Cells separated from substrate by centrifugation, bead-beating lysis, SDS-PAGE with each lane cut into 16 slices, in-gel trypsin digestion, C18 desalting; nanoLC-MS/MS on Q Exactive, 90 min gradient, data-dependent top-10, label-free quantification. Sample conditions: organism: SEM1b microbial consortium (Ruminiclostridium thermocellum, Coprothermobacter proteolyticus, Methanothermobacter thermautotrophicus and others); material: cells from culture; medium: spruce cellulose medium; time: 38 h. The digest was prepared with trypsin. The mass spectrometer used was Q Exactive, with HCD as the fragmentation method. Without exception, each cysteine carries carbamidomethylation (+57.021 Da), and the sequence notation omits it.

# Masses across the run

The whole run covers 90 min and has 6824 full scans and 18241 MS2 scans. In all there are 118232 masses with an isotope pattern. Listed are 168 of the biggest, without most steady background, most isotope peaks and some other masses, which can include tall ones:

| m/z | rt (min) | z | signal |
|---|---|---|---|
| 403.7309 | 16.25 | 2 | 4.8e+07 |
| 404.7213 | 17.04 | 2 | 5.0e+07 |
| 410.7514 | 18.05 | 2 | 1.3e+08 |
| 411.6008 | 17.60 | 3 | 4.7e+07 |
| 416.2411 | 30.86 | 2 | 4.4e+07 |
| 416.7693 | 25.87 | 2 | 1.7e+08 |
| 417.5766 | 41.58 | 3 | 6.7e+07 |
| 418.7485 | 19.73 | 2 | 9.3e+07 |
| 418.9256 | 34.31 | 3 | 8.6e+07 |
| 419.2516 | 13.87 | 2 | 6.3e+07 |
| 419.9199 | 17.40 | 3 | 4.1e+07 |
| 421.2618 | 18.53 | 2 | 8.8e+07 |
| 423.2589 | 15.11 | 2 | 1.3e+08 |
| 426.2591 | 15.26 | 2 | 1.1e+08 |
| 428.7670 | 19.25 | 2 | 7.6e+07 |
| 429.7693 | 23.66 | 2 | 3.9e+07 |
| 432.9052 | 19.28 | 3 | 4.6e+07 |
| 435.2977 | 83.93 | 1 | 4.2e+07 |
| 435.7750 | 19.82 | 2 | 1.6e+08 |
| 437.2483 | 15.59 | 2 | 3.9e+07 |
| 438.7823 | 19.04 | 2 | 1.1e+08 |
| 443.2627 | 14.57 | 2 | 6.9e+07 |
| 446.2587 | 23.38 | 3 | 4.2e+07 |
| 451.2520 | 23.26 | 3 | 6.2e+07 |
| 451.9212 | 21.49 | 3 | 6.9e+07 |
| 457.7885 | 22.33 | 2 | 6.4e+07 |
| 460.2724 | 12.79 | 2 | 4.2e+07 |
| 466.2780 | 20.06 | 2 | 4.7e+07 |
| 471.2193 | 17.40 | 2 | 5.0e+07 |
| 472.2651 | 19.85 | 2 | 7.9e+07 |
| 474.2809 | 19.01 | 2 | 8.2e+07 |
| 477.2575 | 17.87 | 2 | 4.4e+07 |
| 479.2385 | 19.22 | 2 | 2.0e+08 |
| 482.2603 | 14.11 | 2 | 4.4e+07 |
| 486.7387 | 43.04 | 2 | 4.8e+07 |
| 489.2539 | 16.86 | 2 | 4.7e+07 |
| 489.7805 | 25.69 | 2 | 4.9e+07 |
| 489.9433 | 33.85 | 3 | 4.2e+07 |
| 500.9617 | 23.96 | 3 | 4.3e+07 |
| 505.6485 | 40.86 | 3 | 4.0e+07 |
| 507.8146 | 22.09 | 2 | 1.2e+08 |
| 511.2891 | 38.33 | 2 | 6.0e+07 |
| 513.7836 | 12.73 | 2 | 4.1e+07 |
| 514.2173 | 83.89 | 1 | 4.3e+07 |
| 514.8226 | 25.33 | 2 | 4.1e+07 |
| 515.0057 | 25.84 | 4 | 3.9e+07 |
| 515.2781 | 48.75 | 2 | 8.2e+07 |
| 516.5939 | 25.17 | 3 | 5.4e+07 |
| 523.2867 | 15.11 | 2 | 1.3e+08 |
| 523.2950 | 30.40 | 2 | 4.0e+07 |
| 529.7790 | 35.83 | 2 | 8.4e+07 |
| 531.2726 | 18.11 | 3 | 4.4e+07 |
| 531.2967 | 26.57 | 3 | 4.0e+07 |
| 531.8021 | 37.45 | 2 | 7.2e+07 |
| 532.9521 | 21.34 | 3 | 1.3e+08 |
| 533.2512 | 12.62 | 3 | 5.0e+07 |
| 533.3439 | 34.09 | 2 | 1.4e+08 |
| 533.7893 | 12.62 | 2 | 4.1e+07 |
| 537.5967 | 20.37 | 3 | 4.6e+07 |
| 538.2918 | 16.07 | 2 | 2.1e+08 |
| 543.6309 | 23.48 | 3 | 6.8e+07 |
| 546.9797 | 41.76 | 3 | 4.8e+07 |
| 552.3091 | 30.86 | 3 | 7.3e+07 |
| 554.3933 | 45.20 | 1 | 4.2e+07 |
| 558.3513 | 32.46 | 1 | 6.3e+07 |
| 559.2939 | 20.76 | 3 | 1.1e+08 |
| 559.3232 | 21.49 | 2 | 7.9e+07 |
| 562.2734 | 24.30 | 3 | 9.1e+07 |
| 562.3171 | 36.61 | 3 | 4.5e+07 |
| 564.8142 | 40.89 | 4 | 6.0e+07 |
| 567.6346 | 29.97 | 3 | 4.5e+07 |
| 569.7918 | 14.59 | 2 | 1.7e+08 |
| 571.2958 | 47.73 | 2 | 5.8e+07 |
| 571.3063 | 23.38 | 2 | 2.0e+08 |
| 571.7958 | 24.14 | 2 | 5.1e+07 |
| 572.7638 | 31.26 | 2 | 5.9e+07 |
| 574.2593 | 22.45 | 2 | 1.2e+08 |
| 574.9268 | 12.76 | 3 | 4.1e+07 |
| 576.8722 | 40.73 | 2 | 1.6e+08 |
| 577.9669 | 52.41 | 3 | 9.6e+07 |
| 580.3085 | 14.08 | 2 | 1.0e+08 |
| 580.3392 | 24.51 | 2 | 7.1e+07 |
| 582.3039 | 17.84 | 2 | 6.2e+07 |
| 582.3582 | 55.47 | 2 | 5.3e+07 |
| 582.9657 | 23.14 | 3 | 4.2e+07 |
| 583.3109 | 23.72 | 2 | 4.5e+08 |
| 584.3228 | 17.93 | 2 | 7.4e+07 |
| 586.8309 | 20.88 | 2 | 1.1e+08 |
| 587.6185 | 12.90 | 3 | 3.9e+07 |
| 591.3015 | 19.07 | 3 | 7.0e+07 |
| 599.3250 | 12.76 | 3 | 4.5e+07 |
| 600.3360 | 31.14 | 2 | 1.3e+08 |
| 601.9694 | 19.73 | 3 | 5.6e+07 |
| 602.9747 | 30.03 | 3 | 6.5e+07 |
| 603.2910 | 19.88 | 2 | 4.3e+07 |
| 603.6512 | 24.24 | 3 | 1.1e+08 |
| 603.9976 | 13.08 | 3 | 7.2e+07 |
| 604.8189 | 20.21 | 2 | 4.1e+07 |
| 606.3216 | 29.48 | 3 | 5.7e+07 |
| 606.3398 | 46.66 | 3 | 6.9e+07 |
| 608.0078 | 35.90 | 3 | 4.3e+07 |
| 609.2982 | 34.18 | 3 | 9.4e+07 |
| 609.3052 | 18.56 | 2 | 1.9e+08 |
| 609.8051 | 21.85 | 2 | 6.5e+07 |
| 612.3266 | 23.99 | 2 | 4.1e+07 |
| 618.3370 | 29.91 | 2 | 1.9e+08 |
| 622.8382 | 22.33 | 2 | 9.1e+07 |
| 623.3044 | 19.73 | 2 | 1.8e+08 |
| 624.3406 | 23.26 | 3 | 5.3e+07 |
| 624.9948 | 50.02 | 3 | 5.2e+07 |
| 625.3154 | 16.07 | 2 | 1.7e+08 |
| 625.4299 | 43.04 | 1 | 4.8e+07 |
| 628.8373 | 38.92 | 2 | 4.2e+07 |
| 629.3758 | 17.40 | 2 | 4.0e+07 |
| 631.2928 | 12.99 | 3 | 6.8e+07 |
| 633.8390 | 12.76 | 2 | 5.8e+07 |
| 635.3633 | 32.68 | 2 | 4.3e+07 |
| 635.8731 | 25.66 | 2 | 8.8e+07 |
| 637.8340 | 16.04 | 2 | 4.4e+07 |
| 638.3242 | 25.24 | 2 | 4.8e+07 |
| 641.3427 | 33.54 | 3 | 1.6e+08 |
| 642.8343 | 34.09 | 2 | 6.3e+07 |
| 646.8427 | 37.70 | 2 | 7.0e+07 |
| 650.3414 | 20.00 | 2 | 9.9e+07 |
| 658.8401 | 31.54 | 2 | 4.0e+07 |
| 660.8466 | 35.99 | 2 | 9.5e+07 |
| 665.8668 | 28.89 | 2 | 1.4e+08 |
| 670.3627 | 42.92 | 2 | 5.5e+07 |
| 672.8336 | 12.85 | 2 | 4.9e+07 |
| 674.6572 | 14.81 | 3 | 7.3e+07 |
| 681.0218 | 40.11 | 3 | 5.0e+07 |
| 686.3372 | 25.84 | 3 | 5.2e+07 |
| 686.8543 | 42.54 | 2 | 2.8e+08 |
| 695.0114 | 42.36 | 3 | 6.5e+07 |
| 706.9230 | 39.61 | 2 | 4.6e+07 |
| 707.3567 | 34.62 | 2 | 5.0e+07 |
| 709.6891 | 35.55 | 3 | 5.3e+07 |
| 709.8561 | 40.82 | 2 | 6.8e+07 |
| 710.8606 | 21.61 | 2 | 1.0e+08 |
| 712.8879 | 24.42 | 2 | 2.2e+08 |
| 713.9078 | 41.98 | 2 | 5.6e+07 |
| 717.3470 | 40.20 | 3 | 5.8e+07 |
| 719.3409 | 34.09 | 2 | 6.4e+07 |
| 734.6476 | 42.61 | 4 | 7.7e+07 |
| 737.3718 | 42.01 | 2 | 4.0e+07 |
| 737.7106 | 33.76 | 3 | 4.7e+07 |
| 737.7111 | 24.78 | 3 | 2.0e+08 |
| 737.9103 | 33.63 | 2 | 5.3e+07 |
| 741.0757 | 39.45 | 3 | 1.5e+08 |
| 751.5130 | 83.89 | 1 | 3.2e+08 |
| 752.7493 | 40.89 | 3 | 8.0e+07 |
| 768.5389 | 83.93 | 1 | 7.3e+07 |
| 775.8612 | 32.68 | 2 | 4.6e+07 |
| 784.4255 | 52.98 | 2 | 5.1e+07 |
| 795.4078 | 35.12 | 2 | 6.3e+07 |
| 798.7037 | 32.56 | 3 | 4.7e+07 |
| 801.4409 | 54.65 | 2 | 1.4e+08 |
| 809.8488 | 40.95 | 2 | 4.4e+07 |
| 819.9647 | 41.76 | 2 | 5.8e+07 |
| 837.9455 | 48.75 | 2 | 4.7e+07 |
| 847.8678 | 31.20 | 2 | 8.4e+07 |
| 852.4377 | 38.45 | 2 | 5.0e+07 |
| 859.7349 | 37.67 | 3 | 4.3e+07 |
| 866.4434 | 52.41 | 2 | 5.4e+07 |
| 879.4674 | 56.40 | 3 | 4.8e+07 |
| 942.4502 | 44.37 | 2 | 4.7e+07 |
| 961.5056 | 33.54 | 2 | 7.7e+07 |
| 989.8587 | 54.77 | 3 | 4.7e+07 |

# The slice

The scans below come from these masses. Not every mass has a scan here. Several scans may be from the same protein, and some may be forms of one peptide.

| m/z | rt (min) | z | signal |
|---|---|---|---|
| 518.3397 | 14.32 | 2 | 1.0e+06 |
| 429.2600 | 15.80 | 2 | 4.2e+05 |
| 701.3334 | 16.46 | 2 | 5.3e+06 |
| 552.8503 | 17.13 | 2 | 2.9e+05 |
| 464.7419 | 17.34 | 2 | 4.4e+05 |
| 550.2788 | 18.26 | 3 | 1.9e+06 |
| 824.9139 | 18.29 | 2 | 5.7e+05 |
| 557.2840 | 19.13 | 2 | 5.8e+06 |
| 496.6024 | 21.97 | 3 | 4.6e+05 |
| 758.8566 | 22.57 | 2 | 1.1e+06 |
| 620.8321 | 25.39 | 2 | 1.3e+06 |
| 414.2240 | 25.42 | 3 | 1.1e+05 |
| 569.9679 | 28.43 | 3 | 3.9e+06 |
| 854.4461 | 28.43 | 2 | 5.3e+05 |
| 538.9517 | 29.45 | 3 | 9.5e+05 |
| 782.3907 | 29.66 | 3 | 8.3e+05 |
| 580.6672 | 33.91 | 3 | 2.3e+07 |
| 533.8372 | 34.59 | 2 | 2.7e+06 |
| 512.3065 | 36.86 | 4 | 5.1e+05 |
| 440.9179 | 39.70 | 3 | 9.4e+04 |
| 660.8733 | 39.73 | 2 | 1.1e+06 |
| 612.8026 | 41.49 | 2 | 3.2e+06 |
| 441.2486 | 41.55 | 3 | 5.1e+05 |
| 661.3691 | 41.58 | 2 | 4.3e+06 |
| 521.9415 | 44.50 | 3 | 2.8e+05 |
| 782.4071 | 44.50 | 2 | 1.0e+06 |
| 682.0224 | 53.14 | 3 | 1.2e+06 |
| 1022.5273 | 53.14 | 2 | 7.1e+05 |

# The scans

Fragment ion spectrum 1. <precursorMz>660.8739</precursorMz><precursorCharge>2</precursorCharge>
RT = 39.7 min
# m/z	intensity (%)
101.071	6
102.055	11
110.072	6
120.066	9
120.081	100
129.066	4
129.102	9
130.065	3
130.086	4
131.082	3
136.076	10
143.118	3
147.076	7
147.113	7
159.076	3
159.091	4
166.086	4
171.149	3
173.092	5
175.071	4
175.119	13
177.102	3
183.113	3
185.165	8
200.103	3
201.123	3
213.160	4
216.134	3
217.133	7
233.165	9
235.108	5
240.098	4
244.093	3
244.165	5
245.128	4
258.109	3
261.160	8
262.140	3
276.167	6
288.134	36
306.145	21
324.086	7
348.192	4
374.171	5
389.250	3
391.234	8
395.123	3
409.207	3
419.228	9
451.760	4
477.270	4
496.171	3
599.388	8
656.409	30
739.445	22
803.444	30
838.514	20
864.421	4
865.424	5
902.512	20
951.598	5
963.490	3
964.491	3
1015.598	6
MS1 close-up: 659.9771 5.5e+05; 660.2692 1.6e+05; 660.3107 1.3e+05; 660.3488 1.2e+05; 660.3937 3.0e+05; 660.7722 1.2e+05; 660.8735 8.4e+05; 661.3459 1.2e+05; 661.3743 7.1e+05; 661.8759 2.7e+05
Top candidate: ASFLVM(+15.99)GPLLTR, probability 0.99
Peak labels: y1 175.119, y2 276.167, y3 389.250, y5 599.388, y6 656.409, y7 803.444, y8 902.512, y8²⁺ 451.760, y9 1015.598, b2 159.076, b3 306.145, b4 419.228, y7-CH4SO 739.445, y8-CH4SO 838.514, y9-CH4SO 951.598, b3-H2O 288.134, a2 131.082, a4 391.234, internal LV-CO 185.165, internal LV 213.160, internal FL-CO 233.165, internal SF 235.108, internal FL 261.160, internal SFL 348.192, immonium F 120.081

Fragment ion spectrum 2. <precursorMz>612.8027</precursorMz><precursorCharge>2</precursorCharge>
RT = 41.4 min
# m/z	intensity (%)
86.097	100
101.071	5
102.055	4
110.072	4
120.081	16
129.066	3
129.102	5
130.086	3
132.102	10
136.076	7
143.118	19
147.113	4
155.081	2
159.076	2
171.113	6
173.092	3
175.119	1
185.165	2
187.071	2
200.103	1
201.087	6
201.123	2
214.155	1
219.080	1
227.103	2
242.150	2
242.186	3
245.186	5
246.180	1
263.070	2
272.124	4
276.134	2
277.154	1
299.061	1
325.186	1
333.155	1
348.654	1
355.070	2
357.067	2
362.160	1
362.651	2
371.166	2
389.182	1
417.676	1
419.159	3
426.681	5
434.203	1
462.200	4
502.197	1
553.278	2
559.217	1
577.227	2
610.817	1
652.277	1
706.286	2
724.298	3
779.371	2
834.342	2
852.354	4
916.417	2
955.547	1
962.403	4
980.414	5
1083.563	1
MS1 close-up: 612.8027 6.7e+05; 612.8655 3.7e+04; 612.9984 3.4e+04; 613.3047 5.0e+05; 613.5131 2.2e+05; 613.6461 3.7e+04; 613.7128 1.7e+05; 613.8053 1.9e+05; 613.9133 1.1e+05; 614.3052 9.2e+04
Top candidate: AEAM(+15.99)TGFQAGIL, probability 0.99
Peak labels: y1 132.102, y2 245.186, b2 201.087, b3 272.124, b4 419.159, b6 577.227, b7 724.298, b8 852.354, b10 980.414, b5-H2O 502.197, b6-H2O 559.217, b7-H2O 706.286, b8-H2O 834.342, b10-CH4SO 916.417, b10-H2O 962.403, a2 173.092, internal AG 129.066, internal GI-CO 143.118, internal TG 159.076, internal GI 171.113, internal QA 200.103, internal AM(+15.99) 219.080, internal AGI 242.150, internal FQ 276.134, internal GFQ 333.155, internal TGFQ 434.203, immonium L/I 86.097, immonium Q 101.071, immonium E 102.055, immonium F 120.081

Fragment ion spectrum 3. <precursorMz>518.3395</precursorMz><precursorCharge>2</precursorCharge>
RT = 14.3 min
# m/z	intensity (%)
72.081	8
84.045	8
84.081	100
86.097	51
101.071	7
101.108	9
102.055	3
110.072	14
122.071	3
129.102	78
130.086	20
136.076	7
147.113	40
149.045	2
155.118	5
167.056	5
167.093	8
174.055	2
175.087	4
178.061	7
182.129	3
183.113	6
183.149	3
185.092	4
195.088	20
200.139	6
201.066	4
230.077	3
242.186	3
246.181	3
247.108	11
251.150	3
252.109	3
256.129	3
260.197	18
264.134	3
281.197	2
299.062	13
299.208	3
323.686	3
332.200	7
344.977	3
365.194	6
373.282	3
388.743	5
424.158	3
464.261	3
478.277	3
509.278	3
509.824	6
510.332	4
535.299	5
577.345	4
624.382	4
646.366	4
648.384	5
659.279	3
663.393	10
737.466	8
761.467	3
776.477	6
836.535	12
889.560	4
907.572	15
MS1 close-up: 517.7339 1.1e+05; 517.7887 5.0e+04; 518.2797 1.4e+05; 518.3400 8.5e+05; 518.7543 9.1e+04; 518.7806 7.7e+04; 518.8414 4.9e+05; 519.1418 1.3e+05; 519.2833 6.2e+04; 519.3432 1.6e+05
Top candidate: KAVLNHILK, probability 0.99
Peak labels: y1 147.113, y2 260.197, y3 373.282, y5 624.382, y6 737.466, y7 836.535, y8 907.572, b2 200.139, b3 299.208, b6 663.393, b6²⁺ 332.200, b7 776.477, b7²⁺ 388.743, b8 889.560, y1-H2O 129.102, y1-NH3 130.086, y2-H2O 242.186, b2-H2O 182.129, b2-NH3 183.113, b3-H2O 281.197, b6-NH3 646.366, b6-NH3²⁺ 323.686, a1 101.108, precursor-NH3²⁺ 509.824, internal HI 251.150, internal NH 252.109, internal LNH 365.194, internal VLNH 464.261, internal LNHI 478.277, immonium V 72.081, immonium K-NH3 84.081, immonium L/I 86.097, immonium H 110.072

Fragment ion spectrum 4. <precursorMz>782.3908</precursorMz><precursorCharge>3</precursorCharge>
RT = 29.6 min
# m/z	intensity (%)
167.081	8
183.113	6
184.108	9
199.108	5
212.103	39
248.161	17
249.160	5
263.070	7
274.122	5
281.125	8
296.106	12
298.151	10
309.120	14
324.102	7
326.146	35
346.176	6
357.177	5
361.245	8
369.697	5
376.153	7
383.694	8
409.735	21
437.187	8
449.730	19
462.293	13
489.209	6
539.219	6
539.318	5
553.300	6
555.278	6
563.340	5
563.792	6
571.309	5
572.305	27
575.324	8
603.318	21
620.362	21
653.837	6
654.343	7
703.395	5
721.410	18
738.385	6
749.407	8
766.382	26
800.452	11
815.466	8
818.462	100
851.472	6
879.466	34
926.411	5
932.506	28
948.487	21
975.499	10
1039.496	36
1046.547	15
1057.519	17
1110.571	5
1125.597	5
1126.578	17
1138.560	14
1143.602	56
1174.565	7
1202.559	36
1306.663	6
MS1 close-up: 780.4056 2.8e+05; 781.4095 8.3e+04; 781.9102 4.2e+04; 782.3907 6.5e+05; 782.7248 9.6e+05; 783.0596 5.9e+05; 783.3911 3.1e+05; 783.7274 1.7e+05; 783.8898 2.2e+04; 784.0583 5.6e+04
Top candidate: KVDM(+15.99)IYLCYPNNPTGTTLTK, probability 0.99
Peak labels: y2 248.161, y3 361.245, y4 462.293, y5 563.340, y6 620.362, y7 721.410, y8 818.462, y8²⁺ 409.735, y9 932.506, y10 1046.547, y11 1143.602, y11²⁺ 572.305, y12 1306.663, y12²⁺ 653.837, b5 603.318, b6 766.382, b6²⁺ 383.694, b7 879.466, b8 1039.496, b9 1202.559, y7-H2O 703.395, y8-H2O 800.452, y11-H2O 1125.597, y11-NH3 1126.578, y11-NH3²⁺ 563.792, b5-CH4SO 539.318, b7-CH4SO 815.466, b8-CH4SO 975.499, b9-CH4SO 1138.560, a5 575.324, a6 738.385, a7 851.472, a9 1174.565, internal PN-CO 184.108, internal PT 199.108, internal PN 212.103, internal DM(+15.99) 263.070, internal LC 274.122, internal CY-CO 296.106, internal CY 324.102, internal PNN 326.146, internal PTGT 357.177, internal DM(+15.99)I 376.153, internal YLC 437.187, internal YPNN 489.209, internal DM(+15.99)IY 539.219, internal PTGTTL 571.309, y12²⁺ iso1 654.343

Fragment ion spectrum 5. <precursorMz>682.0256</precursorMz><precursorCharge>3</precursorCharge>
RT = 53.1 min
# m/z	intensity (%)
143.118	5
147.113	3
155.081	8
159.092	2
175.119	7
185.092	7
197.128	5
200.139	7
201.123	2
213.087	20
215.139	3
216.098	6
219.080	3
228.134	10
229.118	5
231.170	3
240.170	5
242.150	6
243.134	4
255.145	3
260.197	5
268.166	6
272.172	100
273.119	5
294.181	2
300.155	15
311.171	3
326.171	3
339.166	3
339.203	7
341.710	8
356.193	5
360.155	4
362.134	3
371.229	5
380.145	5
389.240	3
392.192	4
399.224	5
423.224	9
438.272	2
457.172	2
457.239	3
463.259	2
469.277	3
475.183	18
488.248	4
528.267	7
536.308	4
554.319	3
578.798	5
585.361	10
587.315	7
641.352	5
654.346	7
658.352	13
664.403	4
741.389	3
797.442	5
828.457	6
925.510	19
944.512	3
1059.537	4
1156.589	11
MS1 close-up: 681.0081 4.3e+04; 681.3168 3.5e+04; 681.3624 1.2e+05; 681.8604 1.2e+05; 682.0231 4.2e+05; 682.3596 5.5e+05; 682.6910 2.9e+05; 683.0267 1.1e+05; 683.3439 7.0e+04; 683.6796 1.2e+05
Top candidate: ADLVEIYTDVPGIAVTDPR, probability 0.99
Peak labels: y1 175.119, y2 272.172, y4 488.248, y5 587.315, y6 658.352, y8 828.457, y9 925.510, y9²⁺ 463.259, b3 300.155, b4 399.224, b5 528.267, b6 641.352, y2-NH3 255.145, a4 371.229, internal PG 155.081, internal DP-CO 185.092, internal VP 197.128, internal VT 201.123, internal DP 213.087, internal EI-CO 215.139, internal DL 229.118, internal GIA 242.150, internal EI 243.134, internal PGI 268.166, internal PGIA 339.203, internal YTD-H2O 362.134, internal YTD 380.145, internal PGIAV 438.272

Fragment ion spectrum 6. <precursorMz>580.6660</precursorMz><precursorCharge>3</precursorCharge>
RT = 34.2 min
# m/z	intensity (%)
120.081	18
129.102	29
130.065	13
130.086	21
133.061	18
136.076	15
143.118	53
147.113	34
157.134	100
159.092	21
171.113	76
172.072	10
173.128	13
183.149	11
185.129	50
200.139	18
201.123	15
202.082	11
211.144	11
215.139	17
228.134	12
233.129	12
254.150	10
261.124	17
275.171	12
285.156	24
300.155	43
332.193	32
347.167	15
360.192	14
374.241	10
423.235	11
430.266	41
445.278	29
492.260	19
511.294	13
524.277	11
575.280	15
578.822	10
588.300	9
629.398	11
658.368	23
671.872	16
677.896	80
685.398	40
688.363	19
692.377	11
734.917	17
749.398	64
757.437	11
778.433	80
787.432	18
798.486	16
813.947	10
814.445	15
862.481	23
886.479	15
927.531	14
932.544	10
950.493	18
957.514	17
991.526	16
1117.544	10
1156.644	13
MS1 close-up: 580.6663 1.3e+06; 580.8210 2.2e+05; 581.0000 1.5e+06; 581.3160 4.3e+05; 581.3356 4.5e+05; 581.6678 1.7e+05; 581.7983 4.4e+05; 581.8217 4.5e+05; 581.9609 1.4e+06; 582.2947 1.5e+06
Top candidate: IGNISVSHEIFLPSVK, probability 0.95
Peak labels: y1 147.113, y4 430.266, y8 932.544, y10 1156.644, y10²⁺ 578.822, y12²⁺ 671.872, y15²⁺ 813.947, b2 171.113, b3 285.156, y1-H2O 129.102, y1-NH3 130.086, a2 143.118, internal IFL 374.241, immonium F 120.081, y15²⁺ iso1 814.445
Probable second peptide in the scan: ALSNPERPFVAILGGAK [z=3] - b2 185.129, y3 275.171, y4 332.193, y5 445.278, y7 629.398

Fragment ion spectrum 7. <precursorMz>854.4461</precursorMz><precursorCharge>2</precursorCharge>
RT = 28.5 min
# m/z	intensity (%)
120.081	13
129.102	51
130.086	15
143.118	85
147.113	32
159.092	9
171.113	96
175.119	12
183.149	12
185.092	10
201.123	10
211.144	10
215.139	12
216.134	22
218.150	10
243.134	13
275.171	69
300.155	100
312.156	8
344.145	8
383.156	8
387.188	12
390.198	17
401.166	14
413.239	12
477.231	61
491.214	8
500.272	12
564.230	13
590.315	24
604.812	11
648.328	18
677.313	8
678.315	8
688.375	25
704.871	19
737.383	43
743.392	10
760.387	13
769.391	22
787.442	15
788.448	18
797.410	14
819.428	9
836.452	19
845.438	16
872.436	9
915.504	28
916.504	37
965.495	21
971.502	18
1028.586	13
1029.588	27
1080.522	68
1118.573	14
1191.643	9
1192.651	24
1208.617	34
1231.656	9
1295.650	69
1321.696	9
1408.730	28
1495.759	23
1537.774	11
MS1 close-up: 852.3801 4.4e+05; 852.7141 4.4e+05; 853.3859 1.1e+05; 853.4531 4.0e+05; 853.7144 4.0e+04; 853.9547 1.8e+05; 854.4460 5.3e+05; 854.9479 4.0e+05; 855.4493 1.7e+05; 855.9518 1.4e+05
Top candidate: GIELSKDEVFISDGAK, probability 0.99
Peak labels: y1 147.113, y2 218.150, y3 275.171, y4 390.198, y5 477.231, y6 590.315, y7 737.383, y8 836.452, y9 965.495, y10 1080.522, y11 1208.617, y11²⁺ 604.812, y12 1295.650, y12²⁺ 648.328, y13 1408.730, y13²⁺ 704.871, y14 1537.774, y14²⁺ 769.391, b2 171.113, b3 300.155, b4 413.239, b5 500.272, b7 743.392, b8 872.436, b9 971.502, b10 1118.573, b11 1231.656, y1-H2O 129.102, y1-NH3 130.086, y2-NH3 201.123, y8-NH3 819.428, y14-H2O²⁺ 760.387, a2 143.118, precursor-H2O²⁺ 845.438, internal IE-CO 215.139, internal SK 216.134, internal IE 243.134, internal DEV 344.145, internal DEVF 491.214, immonium F 120.081

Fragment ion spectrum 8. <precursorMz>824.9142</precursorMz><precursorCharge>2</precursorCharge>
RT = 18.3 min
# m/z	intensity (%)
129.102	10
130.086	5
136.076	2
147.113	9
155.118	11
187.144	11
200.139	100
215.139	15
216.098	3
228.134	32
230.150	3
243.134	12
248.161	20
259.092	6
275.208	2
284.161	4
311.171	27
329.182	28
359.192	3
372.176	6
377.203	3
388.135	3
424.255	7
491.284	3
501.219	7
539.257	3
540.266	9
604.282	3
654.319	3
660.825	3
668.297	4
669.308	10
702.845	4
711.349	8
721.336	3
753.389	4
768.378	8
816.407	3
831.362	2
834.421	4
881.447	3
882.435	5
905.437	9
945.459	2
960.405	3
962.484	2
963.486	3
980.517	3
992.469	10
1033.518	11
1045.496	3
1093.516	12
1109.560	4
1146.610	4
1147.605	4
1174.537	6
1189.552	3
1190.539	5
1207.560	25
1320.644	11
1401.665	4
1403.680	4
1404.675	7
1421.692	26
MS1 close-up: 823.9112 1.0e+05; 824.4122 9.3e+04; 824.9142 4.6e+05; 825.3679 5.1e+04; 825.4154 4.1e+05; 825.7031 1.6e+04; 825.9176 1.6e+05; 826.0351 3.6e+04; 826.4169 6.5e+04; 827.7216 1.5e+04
Top candidate: IEEEIAQLDDSEKK picked at isotope +2, probability 0.99
Peak labels: y1 147.113, y2 275.208, y4 491.284, y6 721.336, y7 834.421, y8 962.484, y9 1033.518, y10 1146.610, y12 1404.675, y12²⁺ 702.845, b2 243.134, b3 372.176, b4 501.219, y1-H2O 129.102, y1-NH3 130.086, y7-H2O 816.407, y8-NH3 945.459, a2 215.139, y8 iso1 963.486, y10 iso1 1147.605

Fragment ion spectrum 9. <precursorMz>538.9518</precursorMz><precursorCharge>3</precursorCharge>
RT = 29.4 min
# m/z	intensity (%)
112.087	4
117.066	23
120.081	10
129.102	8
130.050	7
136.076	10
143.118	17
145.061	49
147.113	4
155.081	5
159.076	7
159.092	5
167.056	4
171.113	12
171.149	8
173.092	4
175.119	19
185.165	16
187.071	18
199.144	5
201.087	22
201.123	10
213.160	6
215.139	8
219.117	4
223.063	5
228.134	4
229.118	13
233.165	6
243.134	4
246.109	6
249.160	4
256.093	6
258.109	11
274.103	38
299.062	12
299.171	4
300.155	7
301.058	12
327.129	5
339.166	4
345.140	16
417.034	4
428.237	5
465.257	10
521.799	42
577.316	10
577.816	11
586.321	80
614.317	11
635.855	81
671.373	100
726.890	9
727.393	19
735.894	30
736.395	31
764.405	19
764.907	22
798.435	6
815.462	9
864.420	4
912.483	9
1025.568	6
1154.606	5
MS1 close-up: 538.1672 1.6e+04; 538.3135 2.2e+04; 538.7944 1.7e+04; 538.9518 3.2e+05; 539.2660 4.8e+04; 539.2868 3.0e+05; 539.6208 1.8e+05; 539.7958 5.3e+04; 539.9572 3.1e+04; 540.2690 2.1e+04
Top candidate: SGEAVELNALWNRR, probability 0.99
Peak labels: y1 175.119, y6 815.462, y7²⁺ 465.257, y8²⁺ 521.799, y9²⁺ 586.321, y10²⁺ 635.855, y11²⁺ 671.373, y12²⁺ 735.894, y13²⁺ 764.405, b2 145.061, b3 274.103, b4 345.140, y3-NH3 428.237, y4-NH3 614.317, y5-NH3 727.393, y6-NH3 798.435, y7-NH3 912.483, y8-NH3 1025.568, y9-NH3 1154.606, y9-H2O²⁺ 577.316, y12-H2O²⁺ 726.890, b3-H2O 256.093, b4-H2O 327.129, a2 117.066, a3 246.109, internal AV-CO 143.118, internal GE-CO 159.076, internal AV 171.113, internal EA-CO 173.092, internal GE 187.071, internal EA 201.087, internal VE-CO 201.123, internal EL-CO 215.139, internal LN 228.134, internal VE 229.118, internal EL 243.134, internal GEA 258.109, internal LNA 299.171, internal EAV 300.155, immonium R-NH3 112.087, immonium W 159.092, y9-H2O²⁺ iso1 577.816, y12²⁺ iso1 736.395, y13²⁺ iso1 764.907

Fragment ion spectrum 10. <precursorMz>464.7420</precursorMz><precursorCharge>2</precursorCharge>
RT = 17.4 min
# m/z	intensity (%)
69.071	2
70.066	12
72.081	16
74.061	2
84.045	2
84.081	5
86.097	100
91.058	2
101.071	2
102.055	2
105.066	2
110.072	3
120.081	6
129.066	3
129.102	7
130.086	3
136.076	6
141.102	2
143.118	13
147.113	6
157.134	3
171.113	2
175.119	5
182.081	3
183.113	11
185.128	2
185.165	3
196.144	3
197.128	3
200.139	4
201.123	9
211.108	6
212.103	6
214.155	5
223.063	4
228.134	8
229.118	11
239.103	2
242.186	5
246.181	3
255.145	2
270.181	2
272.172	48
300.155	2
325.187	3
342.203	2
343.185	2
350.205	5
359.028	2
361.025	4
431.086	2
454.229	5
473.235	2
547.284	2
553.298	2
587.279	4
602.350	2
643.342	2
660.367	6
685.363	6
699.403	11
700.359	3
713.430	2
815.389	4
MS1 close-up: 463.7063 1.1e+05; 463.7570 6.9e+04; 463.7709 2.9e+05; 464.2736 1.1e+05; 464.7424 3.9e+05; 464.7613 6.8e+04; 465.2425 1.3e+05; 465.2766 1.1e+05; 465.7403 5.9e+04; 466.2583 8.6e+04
Top candidate: IDLAEDPR, probability 0.50; or another sequence or form, probability 0.50
Peak labels: y1 175.119, y2 272.172, y5 587.279, y6 700.359, y7 815.389, b2 229.118, b3 342.203, y2-NH3 255.145, b2-H2O 211.108, a2 201.123, internal LA-CO 157.134, internal LA 185.128, internal DLA 300.155, immonium P 70.066, immonium E-H2O 84.045, immonium L/I 86.097, immonium E 102.055

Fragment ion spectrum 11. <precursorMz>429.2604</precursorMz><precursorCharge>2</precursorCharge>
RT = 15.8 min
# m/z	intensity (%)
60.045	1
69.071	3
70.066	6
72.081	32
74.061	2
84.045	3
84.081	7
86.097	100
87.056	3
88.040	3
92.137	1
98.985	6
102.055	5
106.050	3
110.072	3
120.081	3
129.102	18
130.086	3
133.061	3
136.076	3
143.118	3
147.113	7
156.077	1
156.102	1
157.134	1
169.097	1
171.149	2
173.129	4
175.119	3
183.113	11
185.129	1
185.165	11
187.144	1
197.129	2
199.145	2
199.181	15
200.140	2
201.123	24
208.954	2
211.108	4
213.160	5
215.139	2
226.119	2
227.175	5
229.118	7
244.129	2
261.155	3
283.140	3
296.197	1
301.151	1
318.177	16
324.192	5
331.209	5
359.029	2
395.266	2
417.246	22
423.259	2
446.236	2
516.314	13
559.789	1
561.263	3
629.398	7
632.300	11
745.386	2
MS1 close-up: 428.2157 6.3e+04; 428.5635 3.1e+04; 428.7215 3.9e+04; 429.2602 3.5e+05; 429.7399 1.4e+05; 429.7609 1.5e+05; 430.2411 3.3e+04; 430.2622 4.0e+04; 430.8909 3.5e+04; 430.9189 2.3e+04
Top candidate: EVIVVGNK, probability 0.99
Peak labels: y1 147.113, y2 261.155, y3 318.177, y4 417.246, y5 516.314, y6 629.398, b2 229.118, y1-H2O 129.102, y1-NH3 130.086, y2-NH3 244.129, y3-NH3 301.151, b2-H2O 211.108, b3-H2O 324.192, b4-H2O 423.259, a1 102.055, a2 201.123, internal VV-CO 171.149, internal VI-CO 185.165, internal VV 199.145, internal VI 213.160, immonium V 72.081, immonium E-H2O 84.045, immonium K-NH3 84.081, immonium L/I 86.097, immonium N 87.056

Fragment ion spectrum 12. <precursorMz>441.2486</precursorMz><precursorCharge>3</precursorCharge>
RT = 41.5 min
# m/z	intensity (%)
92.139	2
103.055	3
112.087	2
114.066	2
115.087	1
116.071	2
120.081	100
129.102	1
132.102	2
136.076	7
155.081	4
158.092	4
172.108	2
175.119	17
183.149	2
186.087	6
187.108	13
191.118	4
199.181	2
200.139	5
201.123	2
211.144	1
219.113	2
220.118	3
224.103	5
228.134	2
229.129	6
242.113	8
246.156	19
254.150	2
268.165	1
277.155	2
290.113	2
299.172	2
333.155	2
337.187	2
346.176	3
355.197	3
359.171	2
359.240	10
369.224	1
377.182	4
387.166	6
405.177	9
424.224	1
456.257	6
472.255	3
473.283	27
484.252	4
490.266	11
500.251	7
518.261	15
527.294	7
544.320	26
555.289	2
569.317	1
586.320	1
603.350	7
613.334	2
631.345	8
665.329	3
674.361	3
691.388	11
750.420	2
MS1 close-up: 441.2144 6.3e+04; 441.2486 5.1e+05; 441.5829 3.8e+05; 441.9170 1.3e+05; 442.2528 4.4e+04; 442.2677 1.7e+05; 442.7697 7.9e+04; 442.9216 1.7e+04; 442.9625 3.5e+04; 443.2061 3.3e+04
Top candidate: LPGSYLFANIAR, probability 0.99
Peak labels: y1 175.119, y2 246.156, y3 359.240, y4 473.283, y5 544.320, y6 691.388, b2 211.144, b3 268.165, b4 355.197, b5 518.261, b6 631.345, y1-NH3 158.092, y2-NH3 229.129, y4-NH3 456.257, y5-NH3 527.294, y6-NH3 674.361, b4-H2O 337.187, b5-H2O 500.251, b6-H2O 613.334, a2 183.149, a5 490.266, a6 603.350, internal PG 155.081, internal AN 186.087, internal FA-CO 191.118, internal NI-CO 200.139, internal FA 219.113, internal PGS-H2O 224.103, internal NI 228.134, internal PGS 242.113, internal YL 277.155, internal ANI 299.172, internal FAN 333.155, internal PGSY 405.177, internal YLF 424.224, internal PGSYLF 665.329, immonium R-NH3 112.087, immonium F 120.081, immonium Y 136.076

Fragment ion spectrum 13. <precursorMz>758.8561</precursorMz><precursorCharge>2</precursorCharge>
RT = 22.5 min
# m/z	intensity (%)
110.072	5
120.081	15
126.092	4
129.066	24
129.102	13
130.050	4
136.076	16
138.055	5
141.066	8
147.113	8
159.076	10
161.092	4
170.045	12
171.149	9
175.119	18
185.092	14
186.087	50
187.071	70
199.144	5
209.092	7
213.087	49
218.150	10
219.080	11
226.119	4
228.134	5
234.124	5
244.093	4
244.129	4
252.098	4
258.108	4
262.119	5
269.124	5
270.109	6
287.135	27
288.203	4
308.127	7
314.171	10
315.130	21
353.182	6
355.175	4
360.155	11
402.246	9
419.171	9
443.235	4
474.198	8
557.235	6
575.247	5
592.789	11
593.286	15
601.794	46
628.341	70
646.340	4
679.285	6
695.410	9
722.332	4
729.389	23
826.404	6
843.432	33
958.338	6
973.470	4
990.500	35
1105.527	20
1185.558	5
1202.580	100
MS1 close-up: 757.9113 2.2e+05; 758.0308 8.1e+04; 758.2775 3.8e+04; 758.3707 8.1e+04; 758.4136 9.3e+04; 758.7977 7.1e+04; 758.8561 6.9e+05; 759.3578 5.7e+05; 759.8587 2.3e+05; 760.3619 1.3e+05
Top candidate: GAGEPDFNTPENIR, probability 0.99
Peak labels: y1 175.119, y2 288.203, y3 402.246, y5 628.341, y6 729.389, y7 843.432, y8 990.500, y9 1105.527, y10 1202.580, y10²⁺ 601.794, b2 129.066, b3 186.087, b4 315.130, y7-NH3 826.404, y8-NH3 973.470, y10-NH3 1185.558, y10-H2O²⁺ 592.789, y10-NH3²⁺ 593.286, a4 287.135, internal GE-CO 159.076, internal PD-CO 185.092, internal GE 187.071, internal PD 213.087, internal NI 228.134, internal FN-CO 234.124, internal EN 244.093, internal AGE 258.108, internal FN 262.119, internal PDF 360.155, internal PDFN 474.198, internal PDFNT 575.247, immonium F 120.081

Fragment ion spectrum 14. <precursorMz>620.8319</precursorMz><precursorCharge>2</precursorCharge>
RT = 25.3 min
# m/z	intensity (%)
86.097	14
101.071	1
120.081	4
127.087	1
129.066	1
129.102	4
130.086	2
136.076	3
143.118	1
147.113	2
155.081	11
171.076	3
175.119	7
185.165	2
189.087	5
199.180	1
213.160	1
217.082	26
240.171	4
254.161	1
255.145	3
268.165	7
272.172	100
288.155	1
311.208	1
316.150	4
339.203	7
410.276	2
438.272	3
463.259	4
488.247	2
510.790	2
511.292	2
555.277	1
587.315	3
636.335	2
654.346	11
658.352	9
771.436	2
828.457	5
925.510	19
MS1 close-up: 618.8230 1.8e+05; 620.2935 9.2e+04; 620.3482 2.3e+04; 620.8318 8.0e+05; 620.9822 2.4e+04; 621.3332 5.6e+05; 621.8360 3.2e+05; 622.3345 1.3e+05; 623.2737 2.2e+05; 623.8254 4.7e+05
Compared with scan 5, this peptide measures about 803.41 Da lighter. The peaks in common include scan 5's y1, y2, y4, y5, y6, y8, y9 and y9²⁺.
Top candidate: TDVPGIAVTDPR, probability 0.99
Peak labels: y1 175.119, y2 272.172, y4 488.247, y5 587.315, y6 658.352, y7 771.436, y8 828.457, y9 925.510, y9²⁺ 463.259, b2 217.082, b3 316.150, b7 654.346, y2-H2O 254.161, y2-NH3 255.145, b7-H2O 636.335, a2 189.087, a3 288.155, internal PG-CO 127.087, internal PG 155.081, internal PGI 268.165, internal PGIA 339.203, internal PGIAV 438.272, immonium L/I 86.097

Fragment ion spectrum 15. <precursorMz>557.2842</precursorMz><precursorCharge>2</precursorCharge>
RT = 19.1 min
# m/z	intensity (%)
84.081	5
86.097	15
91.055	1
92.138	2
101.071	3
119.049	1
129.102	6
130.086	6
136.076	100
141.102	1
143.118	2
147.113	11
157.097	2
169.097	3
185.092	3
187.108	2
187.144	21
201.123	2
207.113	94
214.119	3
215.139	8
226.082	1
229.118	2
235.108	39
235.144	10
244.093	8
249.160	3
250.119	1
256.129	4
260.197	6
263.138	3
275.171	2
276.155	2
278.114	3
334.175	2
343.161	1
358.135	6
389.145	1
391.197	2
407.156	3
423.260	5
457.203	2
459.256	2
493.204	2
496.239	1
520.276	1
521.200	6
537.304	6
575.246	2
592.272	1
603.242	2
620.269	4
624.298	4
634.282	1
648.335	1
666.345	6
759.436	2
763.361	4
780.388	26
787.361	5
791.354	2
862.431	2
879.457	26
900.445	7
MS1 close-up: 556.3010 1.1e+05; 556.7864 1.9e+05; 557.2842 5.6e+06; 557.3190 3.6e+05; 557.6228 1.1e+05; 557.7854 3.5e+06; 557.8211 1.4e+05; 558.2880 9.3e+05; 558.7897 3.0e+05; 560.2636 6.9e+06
Top candidate: AYVNENYLK, probability 0.99
Peak labels: y1 147.113, y2 260.197, y3 423.260, y4 537.304, y5 666.345, y6 780.388, y7 879.457, b2 235.108, b3 334.175, y1-H2O 129.102, y1-NH3 130.086, y4-NH3 520.276, y5-H2O 648.335, y6-NH3 763.361, y7-NH3 862.431, a2 207.113, internal VN 214.119, internal NE-H2O 226.082, internal YV-CO 235.144, internal NE 244.093, internal NY-CO 250.119, internal YV 263.138, internal NY 278.114, internal VNE 343.161, internal NEN 358.135, internal ENY-H2O 389.145, internal NYL 391.197, internal ENY 407.156, internal VNEN 457.203, internal NENY 521.200, immonium K-NH3 84.081, immonium L/I 86.097, immonium Y 136.076

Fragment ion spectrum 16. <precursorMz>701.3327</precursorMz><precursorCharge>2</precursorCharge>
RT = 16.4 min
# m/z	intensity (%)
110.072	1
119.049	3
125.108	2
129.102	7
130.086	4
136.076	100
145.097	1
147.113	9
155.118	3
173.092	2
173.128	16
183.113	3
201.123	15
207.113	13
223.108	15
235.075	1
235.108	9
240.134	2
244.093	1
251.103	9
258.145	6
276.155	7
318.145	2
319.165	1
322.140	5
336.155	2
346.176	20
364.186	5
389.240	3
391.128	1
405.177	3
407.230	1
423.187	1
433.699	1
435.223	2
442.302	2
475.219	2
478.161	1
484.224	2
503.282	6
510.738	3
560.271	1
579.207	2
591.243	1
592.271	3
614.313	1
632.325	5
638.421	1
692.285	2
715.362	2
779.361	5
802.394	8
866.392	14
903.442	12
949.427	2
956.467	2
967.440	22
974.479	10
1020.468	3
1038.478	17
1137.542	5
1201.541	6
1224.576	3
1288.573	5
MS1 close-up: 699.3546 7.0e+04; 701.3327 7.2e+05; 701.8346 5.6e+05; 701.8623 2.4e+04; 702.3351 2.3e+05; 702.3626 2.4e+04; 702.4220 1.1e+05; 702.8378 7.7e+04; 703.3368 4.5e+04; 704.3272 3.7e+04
Top candidate: LSYATSM(+15.99)ENIKE, probability 0.99
Peak labels: y2 276.155, y3 389.240, y4 503.282, y5 632.325, y6 779.361, y7 866.392, y7²⁺ 433.699, y8 967.440, y8²⁺ 484.224, y9 1038.478, y10 1201.541, y11 1288.573, b2 201.123, b3 364.186, b4 435.223, y2-H2O 258.145, y5-H2O 614.313, y6-CH4SO 715.362, y7-CH4SO 802.394, y8-CH4SO 903.442, y8-H2O 949.427, y8-H2O²⁺ 475.219, y9-CH4SO 974.479, y9-H2O 1020.468, y9-H2O²⁺ 510.738, y10-CH4SO 1137.542, y10-H2O²⁺ 592.271, y11-CH4SO 1224.576, b2-H2O 183.113, b3-H2O 346.176, a2 173.128, a4 407.230, internal AT-CO 145.097, internal AT 173.092, internal YA-CO 207.113, internal SY-CO 223.108, internal SM(+15.99) 235.075, internal YA 235.108, internal EN 244.093, internal SY 251.103, internal YAT-H2O 318.145, internal SYA 322.140, internal YAT 336.155, internal M(+15.99)EN 391.128, internal SYAT 423.187, internal SM(+15.99)EN 478.161, immonium Y 136.076

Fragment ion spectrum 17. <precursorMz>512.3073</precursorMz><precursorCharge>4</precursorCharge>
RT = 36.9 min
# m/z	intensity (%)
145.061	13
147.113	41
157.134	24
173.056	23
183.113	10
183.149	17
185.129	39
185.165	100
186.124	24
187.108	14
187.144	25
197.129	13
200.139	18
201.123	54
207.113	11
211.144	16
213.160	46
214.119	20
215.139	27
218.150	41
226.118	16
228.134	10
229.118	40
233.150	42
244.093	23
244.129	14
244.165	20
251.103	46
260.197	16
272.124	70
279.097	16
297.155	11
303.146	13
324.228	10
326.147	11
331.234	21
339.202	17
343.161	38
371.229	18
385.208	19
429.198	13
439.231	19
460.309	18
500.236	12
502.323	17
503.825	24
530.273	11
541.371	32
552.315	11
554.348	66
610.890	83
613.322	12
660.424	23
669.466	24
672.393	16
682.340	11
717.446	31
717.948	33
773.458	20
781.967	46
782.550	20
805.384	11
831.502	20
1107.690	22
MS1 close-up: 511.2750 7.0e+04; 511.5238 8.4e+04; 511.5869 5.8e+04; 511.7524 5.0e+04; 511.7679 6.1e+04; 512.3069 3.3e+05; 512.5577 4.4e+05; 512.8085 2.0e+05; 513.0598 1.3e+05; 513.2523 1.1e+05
Top candidate: no confident match

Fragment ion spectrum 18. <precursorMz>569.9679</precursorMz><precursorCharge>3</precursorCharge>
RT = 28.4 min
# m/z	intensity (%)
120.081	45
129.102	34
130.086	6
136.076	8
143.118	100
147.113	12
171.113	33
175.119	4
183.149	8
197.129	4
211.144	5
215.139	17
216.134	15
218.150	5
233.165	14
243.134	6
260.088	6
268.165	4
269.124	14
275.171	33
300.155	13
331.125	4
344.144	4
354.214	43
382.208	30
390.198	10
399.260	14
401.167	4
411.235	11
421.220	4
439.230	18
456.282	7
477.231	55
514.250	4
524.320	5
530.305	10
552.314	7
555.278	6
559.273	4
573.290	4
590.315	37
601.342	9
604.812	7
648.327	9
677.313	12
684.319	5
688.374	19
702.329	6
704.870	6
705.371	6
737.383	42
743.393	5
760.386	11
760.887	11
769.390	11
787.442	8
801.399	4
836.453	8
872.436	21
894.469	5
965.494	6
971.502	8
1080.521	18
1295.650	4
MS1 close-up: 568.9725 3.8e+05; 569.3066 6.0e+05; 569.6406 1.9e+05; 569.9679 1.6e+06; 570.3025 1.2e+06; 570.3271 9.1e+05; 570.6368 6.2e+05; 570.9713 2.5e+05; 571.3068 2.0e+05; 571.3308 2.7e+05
The same neutral mass as scan 7, at another charge and at about the same time. The peaks in common include that scan's y8, y9, y10, y11²⁺, y12, y12²⁺, y13²⁺ and y14²⁺.
Top candidate: GIELSKDEVFISDGAK, probability 0.99
Peak labels: y1 147.113, y2 218.150, y3 275.171, y4 390.198, y5 477.231, y6 590.315, y7 737.383, y8 836.453, y9 965.494, y10 1080.521, y11²⁺ 604.812, y12 1295.650, y12²⁺ 648.327, y13²⁺ 704.870, y14²⁺ 769.390, b2 171.113, b3 300.155, b7 743.393, b8 872.436, b9 971.502, y1-H2O 129.102, y1-NH3 130.086, y6-NH3 573.290, y14-H2O²⁺ 760.386, a2 143.118, internal IE-CO 215.139, internal SK 216.134, internal IE 243.134, internal SDG 260.088, internal SDGA 331.125, internal DEV 344.144, immonium F 120.081, y13²⁺ iso1 705.371, y14-H2O²⁺ iso1 760.887

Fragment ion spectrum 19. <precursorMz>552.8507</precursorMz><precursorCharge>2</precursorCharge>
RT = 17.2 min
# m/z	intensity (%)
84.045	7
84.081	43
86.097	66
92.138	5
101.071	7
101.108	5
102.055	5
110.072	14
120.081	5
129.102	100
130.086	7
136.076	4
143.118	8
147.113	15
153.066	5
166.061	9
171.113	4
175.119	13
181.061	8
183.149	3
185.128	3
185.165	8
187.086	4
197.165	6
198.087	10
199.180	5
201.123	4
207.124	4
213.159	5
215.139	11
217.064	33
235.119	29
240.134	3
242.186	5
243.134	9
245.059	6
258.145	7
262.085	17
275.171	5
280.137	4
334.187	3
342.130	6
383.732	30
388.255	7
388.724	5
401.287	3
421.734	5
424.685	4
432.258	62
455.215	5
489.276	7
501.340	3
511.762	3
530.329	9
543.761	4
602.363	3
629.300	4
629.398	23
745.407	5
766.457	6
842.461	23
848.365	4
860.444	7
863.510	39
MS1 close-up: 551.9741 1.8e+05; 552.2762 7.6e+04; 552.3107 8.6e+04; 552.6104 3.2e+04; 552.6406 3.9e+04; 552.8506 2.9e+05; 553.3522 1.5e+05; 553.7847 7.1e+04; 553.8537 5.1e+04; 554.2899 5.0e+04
Top candidate: KIPHVEIIR, probability 0.95
Peak labels: y1 175.119, y3 401.287, y4 530.329, y5 629.398, y6 766.457, y6²⁺ 383.732, y7 863.510, y7²⁺ 432.258, b2 242.186, a1 101.108, internal PHV 334.187, immonium E-H2O 84.045, immonium K-NH3 84.081, immonium L/I 86.097, immonium E 102.055, immonium H 110.072

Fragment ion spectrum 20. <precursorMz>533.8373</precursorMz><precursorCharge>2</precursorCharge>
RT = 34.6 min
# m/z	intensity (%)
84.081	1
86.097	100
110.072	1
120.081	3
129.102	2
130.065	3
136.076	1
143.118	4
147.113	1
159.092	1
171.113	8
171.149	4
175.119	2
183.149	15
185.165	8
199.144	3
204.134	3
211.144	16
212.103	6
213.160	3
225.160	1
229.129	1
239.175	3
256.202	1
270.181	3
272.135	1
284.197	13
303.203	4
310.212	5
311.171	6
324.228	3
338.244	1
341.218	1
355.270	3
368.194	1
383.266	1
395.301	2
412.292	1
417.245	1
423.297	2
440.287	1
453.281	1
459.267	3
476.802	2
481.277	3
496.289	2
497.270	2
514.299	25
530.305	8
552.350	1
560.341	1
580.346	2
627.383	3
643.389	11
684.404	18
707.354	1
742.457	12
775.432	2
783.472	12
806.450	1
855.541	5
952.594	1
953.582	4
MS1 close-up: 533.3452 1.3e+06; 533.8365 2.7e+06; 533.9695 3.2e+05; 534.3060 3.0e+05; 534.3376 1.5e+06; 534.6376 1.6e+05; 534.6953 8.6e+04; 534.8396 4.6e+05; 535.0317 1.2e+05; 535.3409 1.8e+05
Top candidate: LGIVGLPNVGK, probability 0.99
Peak labels: y1 147.113, y2 204.134, y3 303.203, y4 417.245, y5 514.299, y6 627.383, y7 684.404, y8 783.472, y10 953.582, b2 171.113, b3 284.197, b4 383.266, b5 440.287, y1-H2O 129.102, y5-NH3 497.270, a2 143.118, a3 256.202, a4 355.270, a5 412.292, internal IV-CO 185.165, internal PN 212.103, internal IV 213.160, internal GIV 270.181, internal PNV 311.171, internal PNVG 368.194, immonium K-NH3 84.081, immonium L/I 86.097
Probable second peptide in the scan: LPIVLAAVNR [z=2] - y1 175.119, b2 211.144, b3 324.228, b4 423.297, y4 459.267, y5 530.305, y6 643.389, y7 742.457, y8 855.541, y9 952.594

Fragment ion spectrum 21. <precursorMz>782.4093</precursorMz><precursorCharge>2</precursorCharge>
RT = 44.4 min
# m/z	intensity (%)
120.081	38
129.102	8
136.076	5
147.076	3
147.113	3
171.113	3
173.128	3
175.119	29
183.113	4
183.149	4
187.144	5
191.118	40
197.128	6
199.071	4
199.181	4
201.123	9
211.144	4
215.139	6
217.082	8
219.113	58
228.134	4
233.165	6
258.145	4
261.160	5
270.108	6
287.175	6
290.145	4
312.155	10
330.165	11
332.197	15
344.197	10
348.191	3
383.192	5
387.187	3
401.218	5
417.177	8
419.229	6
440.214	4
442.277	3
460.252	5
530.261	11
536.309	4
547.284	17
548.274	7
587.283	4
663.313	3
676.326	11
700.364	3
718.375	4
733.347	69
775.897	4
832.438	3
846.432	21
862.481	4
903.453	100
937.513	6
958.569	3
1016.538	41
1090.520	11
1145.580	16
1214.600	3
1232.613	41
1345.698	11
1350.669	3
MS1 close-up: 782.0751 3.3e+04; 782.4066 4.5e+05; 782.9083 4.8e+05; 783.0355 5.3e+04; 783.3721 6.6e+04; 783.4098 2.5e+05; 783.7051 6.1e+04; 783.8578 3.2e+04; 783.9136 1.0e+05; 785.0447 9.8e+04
Top candidate: AFLSELGIGESGLDR, probability 0.99
Peak labels: y1 175.119, y2 290.145, y4 460.252, y5 547.284, y6 676.326, y7 733.347, y8 846.432, y9 903.453, y10 1016.538, y11 1145.580, y12 1232.613, y13 1345.698, b2 219.113, b3 332.197, b4 419.229, b5 548.274, b7 718.375, y12-H2O 1214.600, b4-H2O 401.218, b5-H2O 530.261, b7-H2O 700.364, a2 191.118, internal LG 171.113, internal LS-CO 173.128, internal LS-H2O 183.113, internal SE-H2O 199.071, internal LS 201.123, internal SE 217.082, internal GIG 228.134, internal FL-CO 233.165, internal SGL 258.145, internal FL 261.160, internal LSE-H2O 312.155, internal LSE 330.165, internal FLS 348.191, internal SELG 387.187, immonium F 120.081

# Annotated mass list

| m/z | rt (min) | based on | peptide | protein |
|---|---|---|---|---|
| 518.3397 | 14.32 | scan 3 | KAVLNHILK | Aspartokinase (F4LQV8) |
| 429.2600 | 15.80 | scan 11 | EVIVVGNK | engA |
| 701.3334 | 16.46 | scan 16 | LSYATSM(+15.99)ENIKE | Aminotransferase (A0A1H2Y8P3) |
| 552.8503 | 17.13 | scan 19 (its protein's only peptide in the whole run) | KIPHVEIIR | L-lysine 2,3-aminomutase (A0A1H2WCG2) (rests on one peptide) |
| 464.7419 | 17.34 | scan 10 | IDLAEDPR (uncertain) | engA, if the peptide is right |
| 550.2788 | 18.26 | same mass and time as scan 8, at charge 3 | IEEEIAQLDDSEKK picked at isotope +2 | engD |
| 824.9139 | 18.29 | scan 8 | IEEEIAQLDDSEKK picked at isotope +2 | engD |
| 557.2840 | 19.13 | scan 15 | AYVNENYLK | dapL1 |
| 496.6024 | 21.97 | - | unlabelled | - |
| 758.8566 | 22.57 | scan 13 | GAGEPDFNTPENIR | Aminotransferase (A0A1H2Y8P3) |
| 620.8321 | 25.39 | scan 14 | TDVPGIAVTDPR | Aspartokinase (F4LQV8) |
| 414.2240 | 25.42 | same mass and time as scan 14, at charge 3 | TDVPGIAVTDPR | Aspartokinase (F4LQV8) |
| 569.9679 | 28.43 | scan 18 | GIELSKDEVFISDGAK | dapL1 |
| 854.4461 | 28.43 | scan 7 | GIELSKDEVFISDGAK | dapL1 |
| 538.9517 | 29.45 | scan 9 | SGEAVELNALWNRR | dapL1 |
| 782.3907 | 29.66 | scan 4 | KVDM(+15.99)IYLCYPNNPTGTTLTK | dapL1 |
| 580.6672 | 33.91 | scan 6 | IGNISVSHEIFLPSVK | YvlB/LiaX N-terminal domain-containing protein (A3DHA6) |
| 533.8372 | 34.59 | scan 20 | LGIVGLPNVGK | engD |
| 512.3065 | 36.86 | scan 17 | unlabelled | - |
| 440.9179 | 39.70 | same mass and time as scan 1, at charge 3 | ASFLVM(+15.99)GPLLTR | murA |
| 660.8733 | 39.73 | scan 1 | ASFLVM(+15.99)GPLLTR | murA |
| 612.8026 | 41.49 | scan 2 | AEAM(+15.99)TGFQAGIL | Aspartokinase (F4LQV8) |
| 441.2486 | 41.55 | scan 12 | LPGSYLFANIAR | dapL1 |
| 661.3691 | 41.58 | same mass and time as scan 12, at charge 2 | LPGSYLFANIAR | dapL1 |
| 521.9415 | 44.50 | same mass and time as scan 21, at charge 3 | AFLSELGIGESGLDR | engD |
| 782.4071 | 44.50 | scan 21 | AFLSELGIGESGLDR | engD |
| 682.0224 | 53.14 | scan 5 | ADLVEIYTDVPGIAVTDPR | Aspartokinase (F4LQV8) |
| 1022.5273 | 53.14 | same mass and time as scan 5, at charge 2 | ADLVEIYTDVPGIAVTDPR | Aspartokinase (F4LQV8) |

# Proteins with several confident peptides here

- Scans 2, 3, 5 and 14: 4 peptides of Aspartokinase (TEPIRE1_2138, F4LQV8, Tepidanaerobacter acetatoxydans). These scans cover residues 20-28, 97-108 and 171-189 of its 394 residues.
- Scans 4, 7, 9, 12, 15 and 18: 5 peptides of LL-diaminopimelate aminotransferase (dapL1, L7VMI1, Thermoclostridium stercorarium). These scans cover residues 2-22, 94-109, 177-196 and 274-287 of its 411 residues.
- Scans 8, 20 and 21: 3 peptides of Ribosome-binding ATPase YchF (engD, L7VN22, Thermoclostridium stercorarium). These scans cover residues 3-13 and 241-269 of its 364 residues.
- Scans 13 and 16: 2 peptides of Aminotransferase (SAMN05660923_01551, A0A1H2Y8P3, Tepidimicrobium xylanilyticum). These scans cover residues 38-51 and 374-385 of its 397 residues.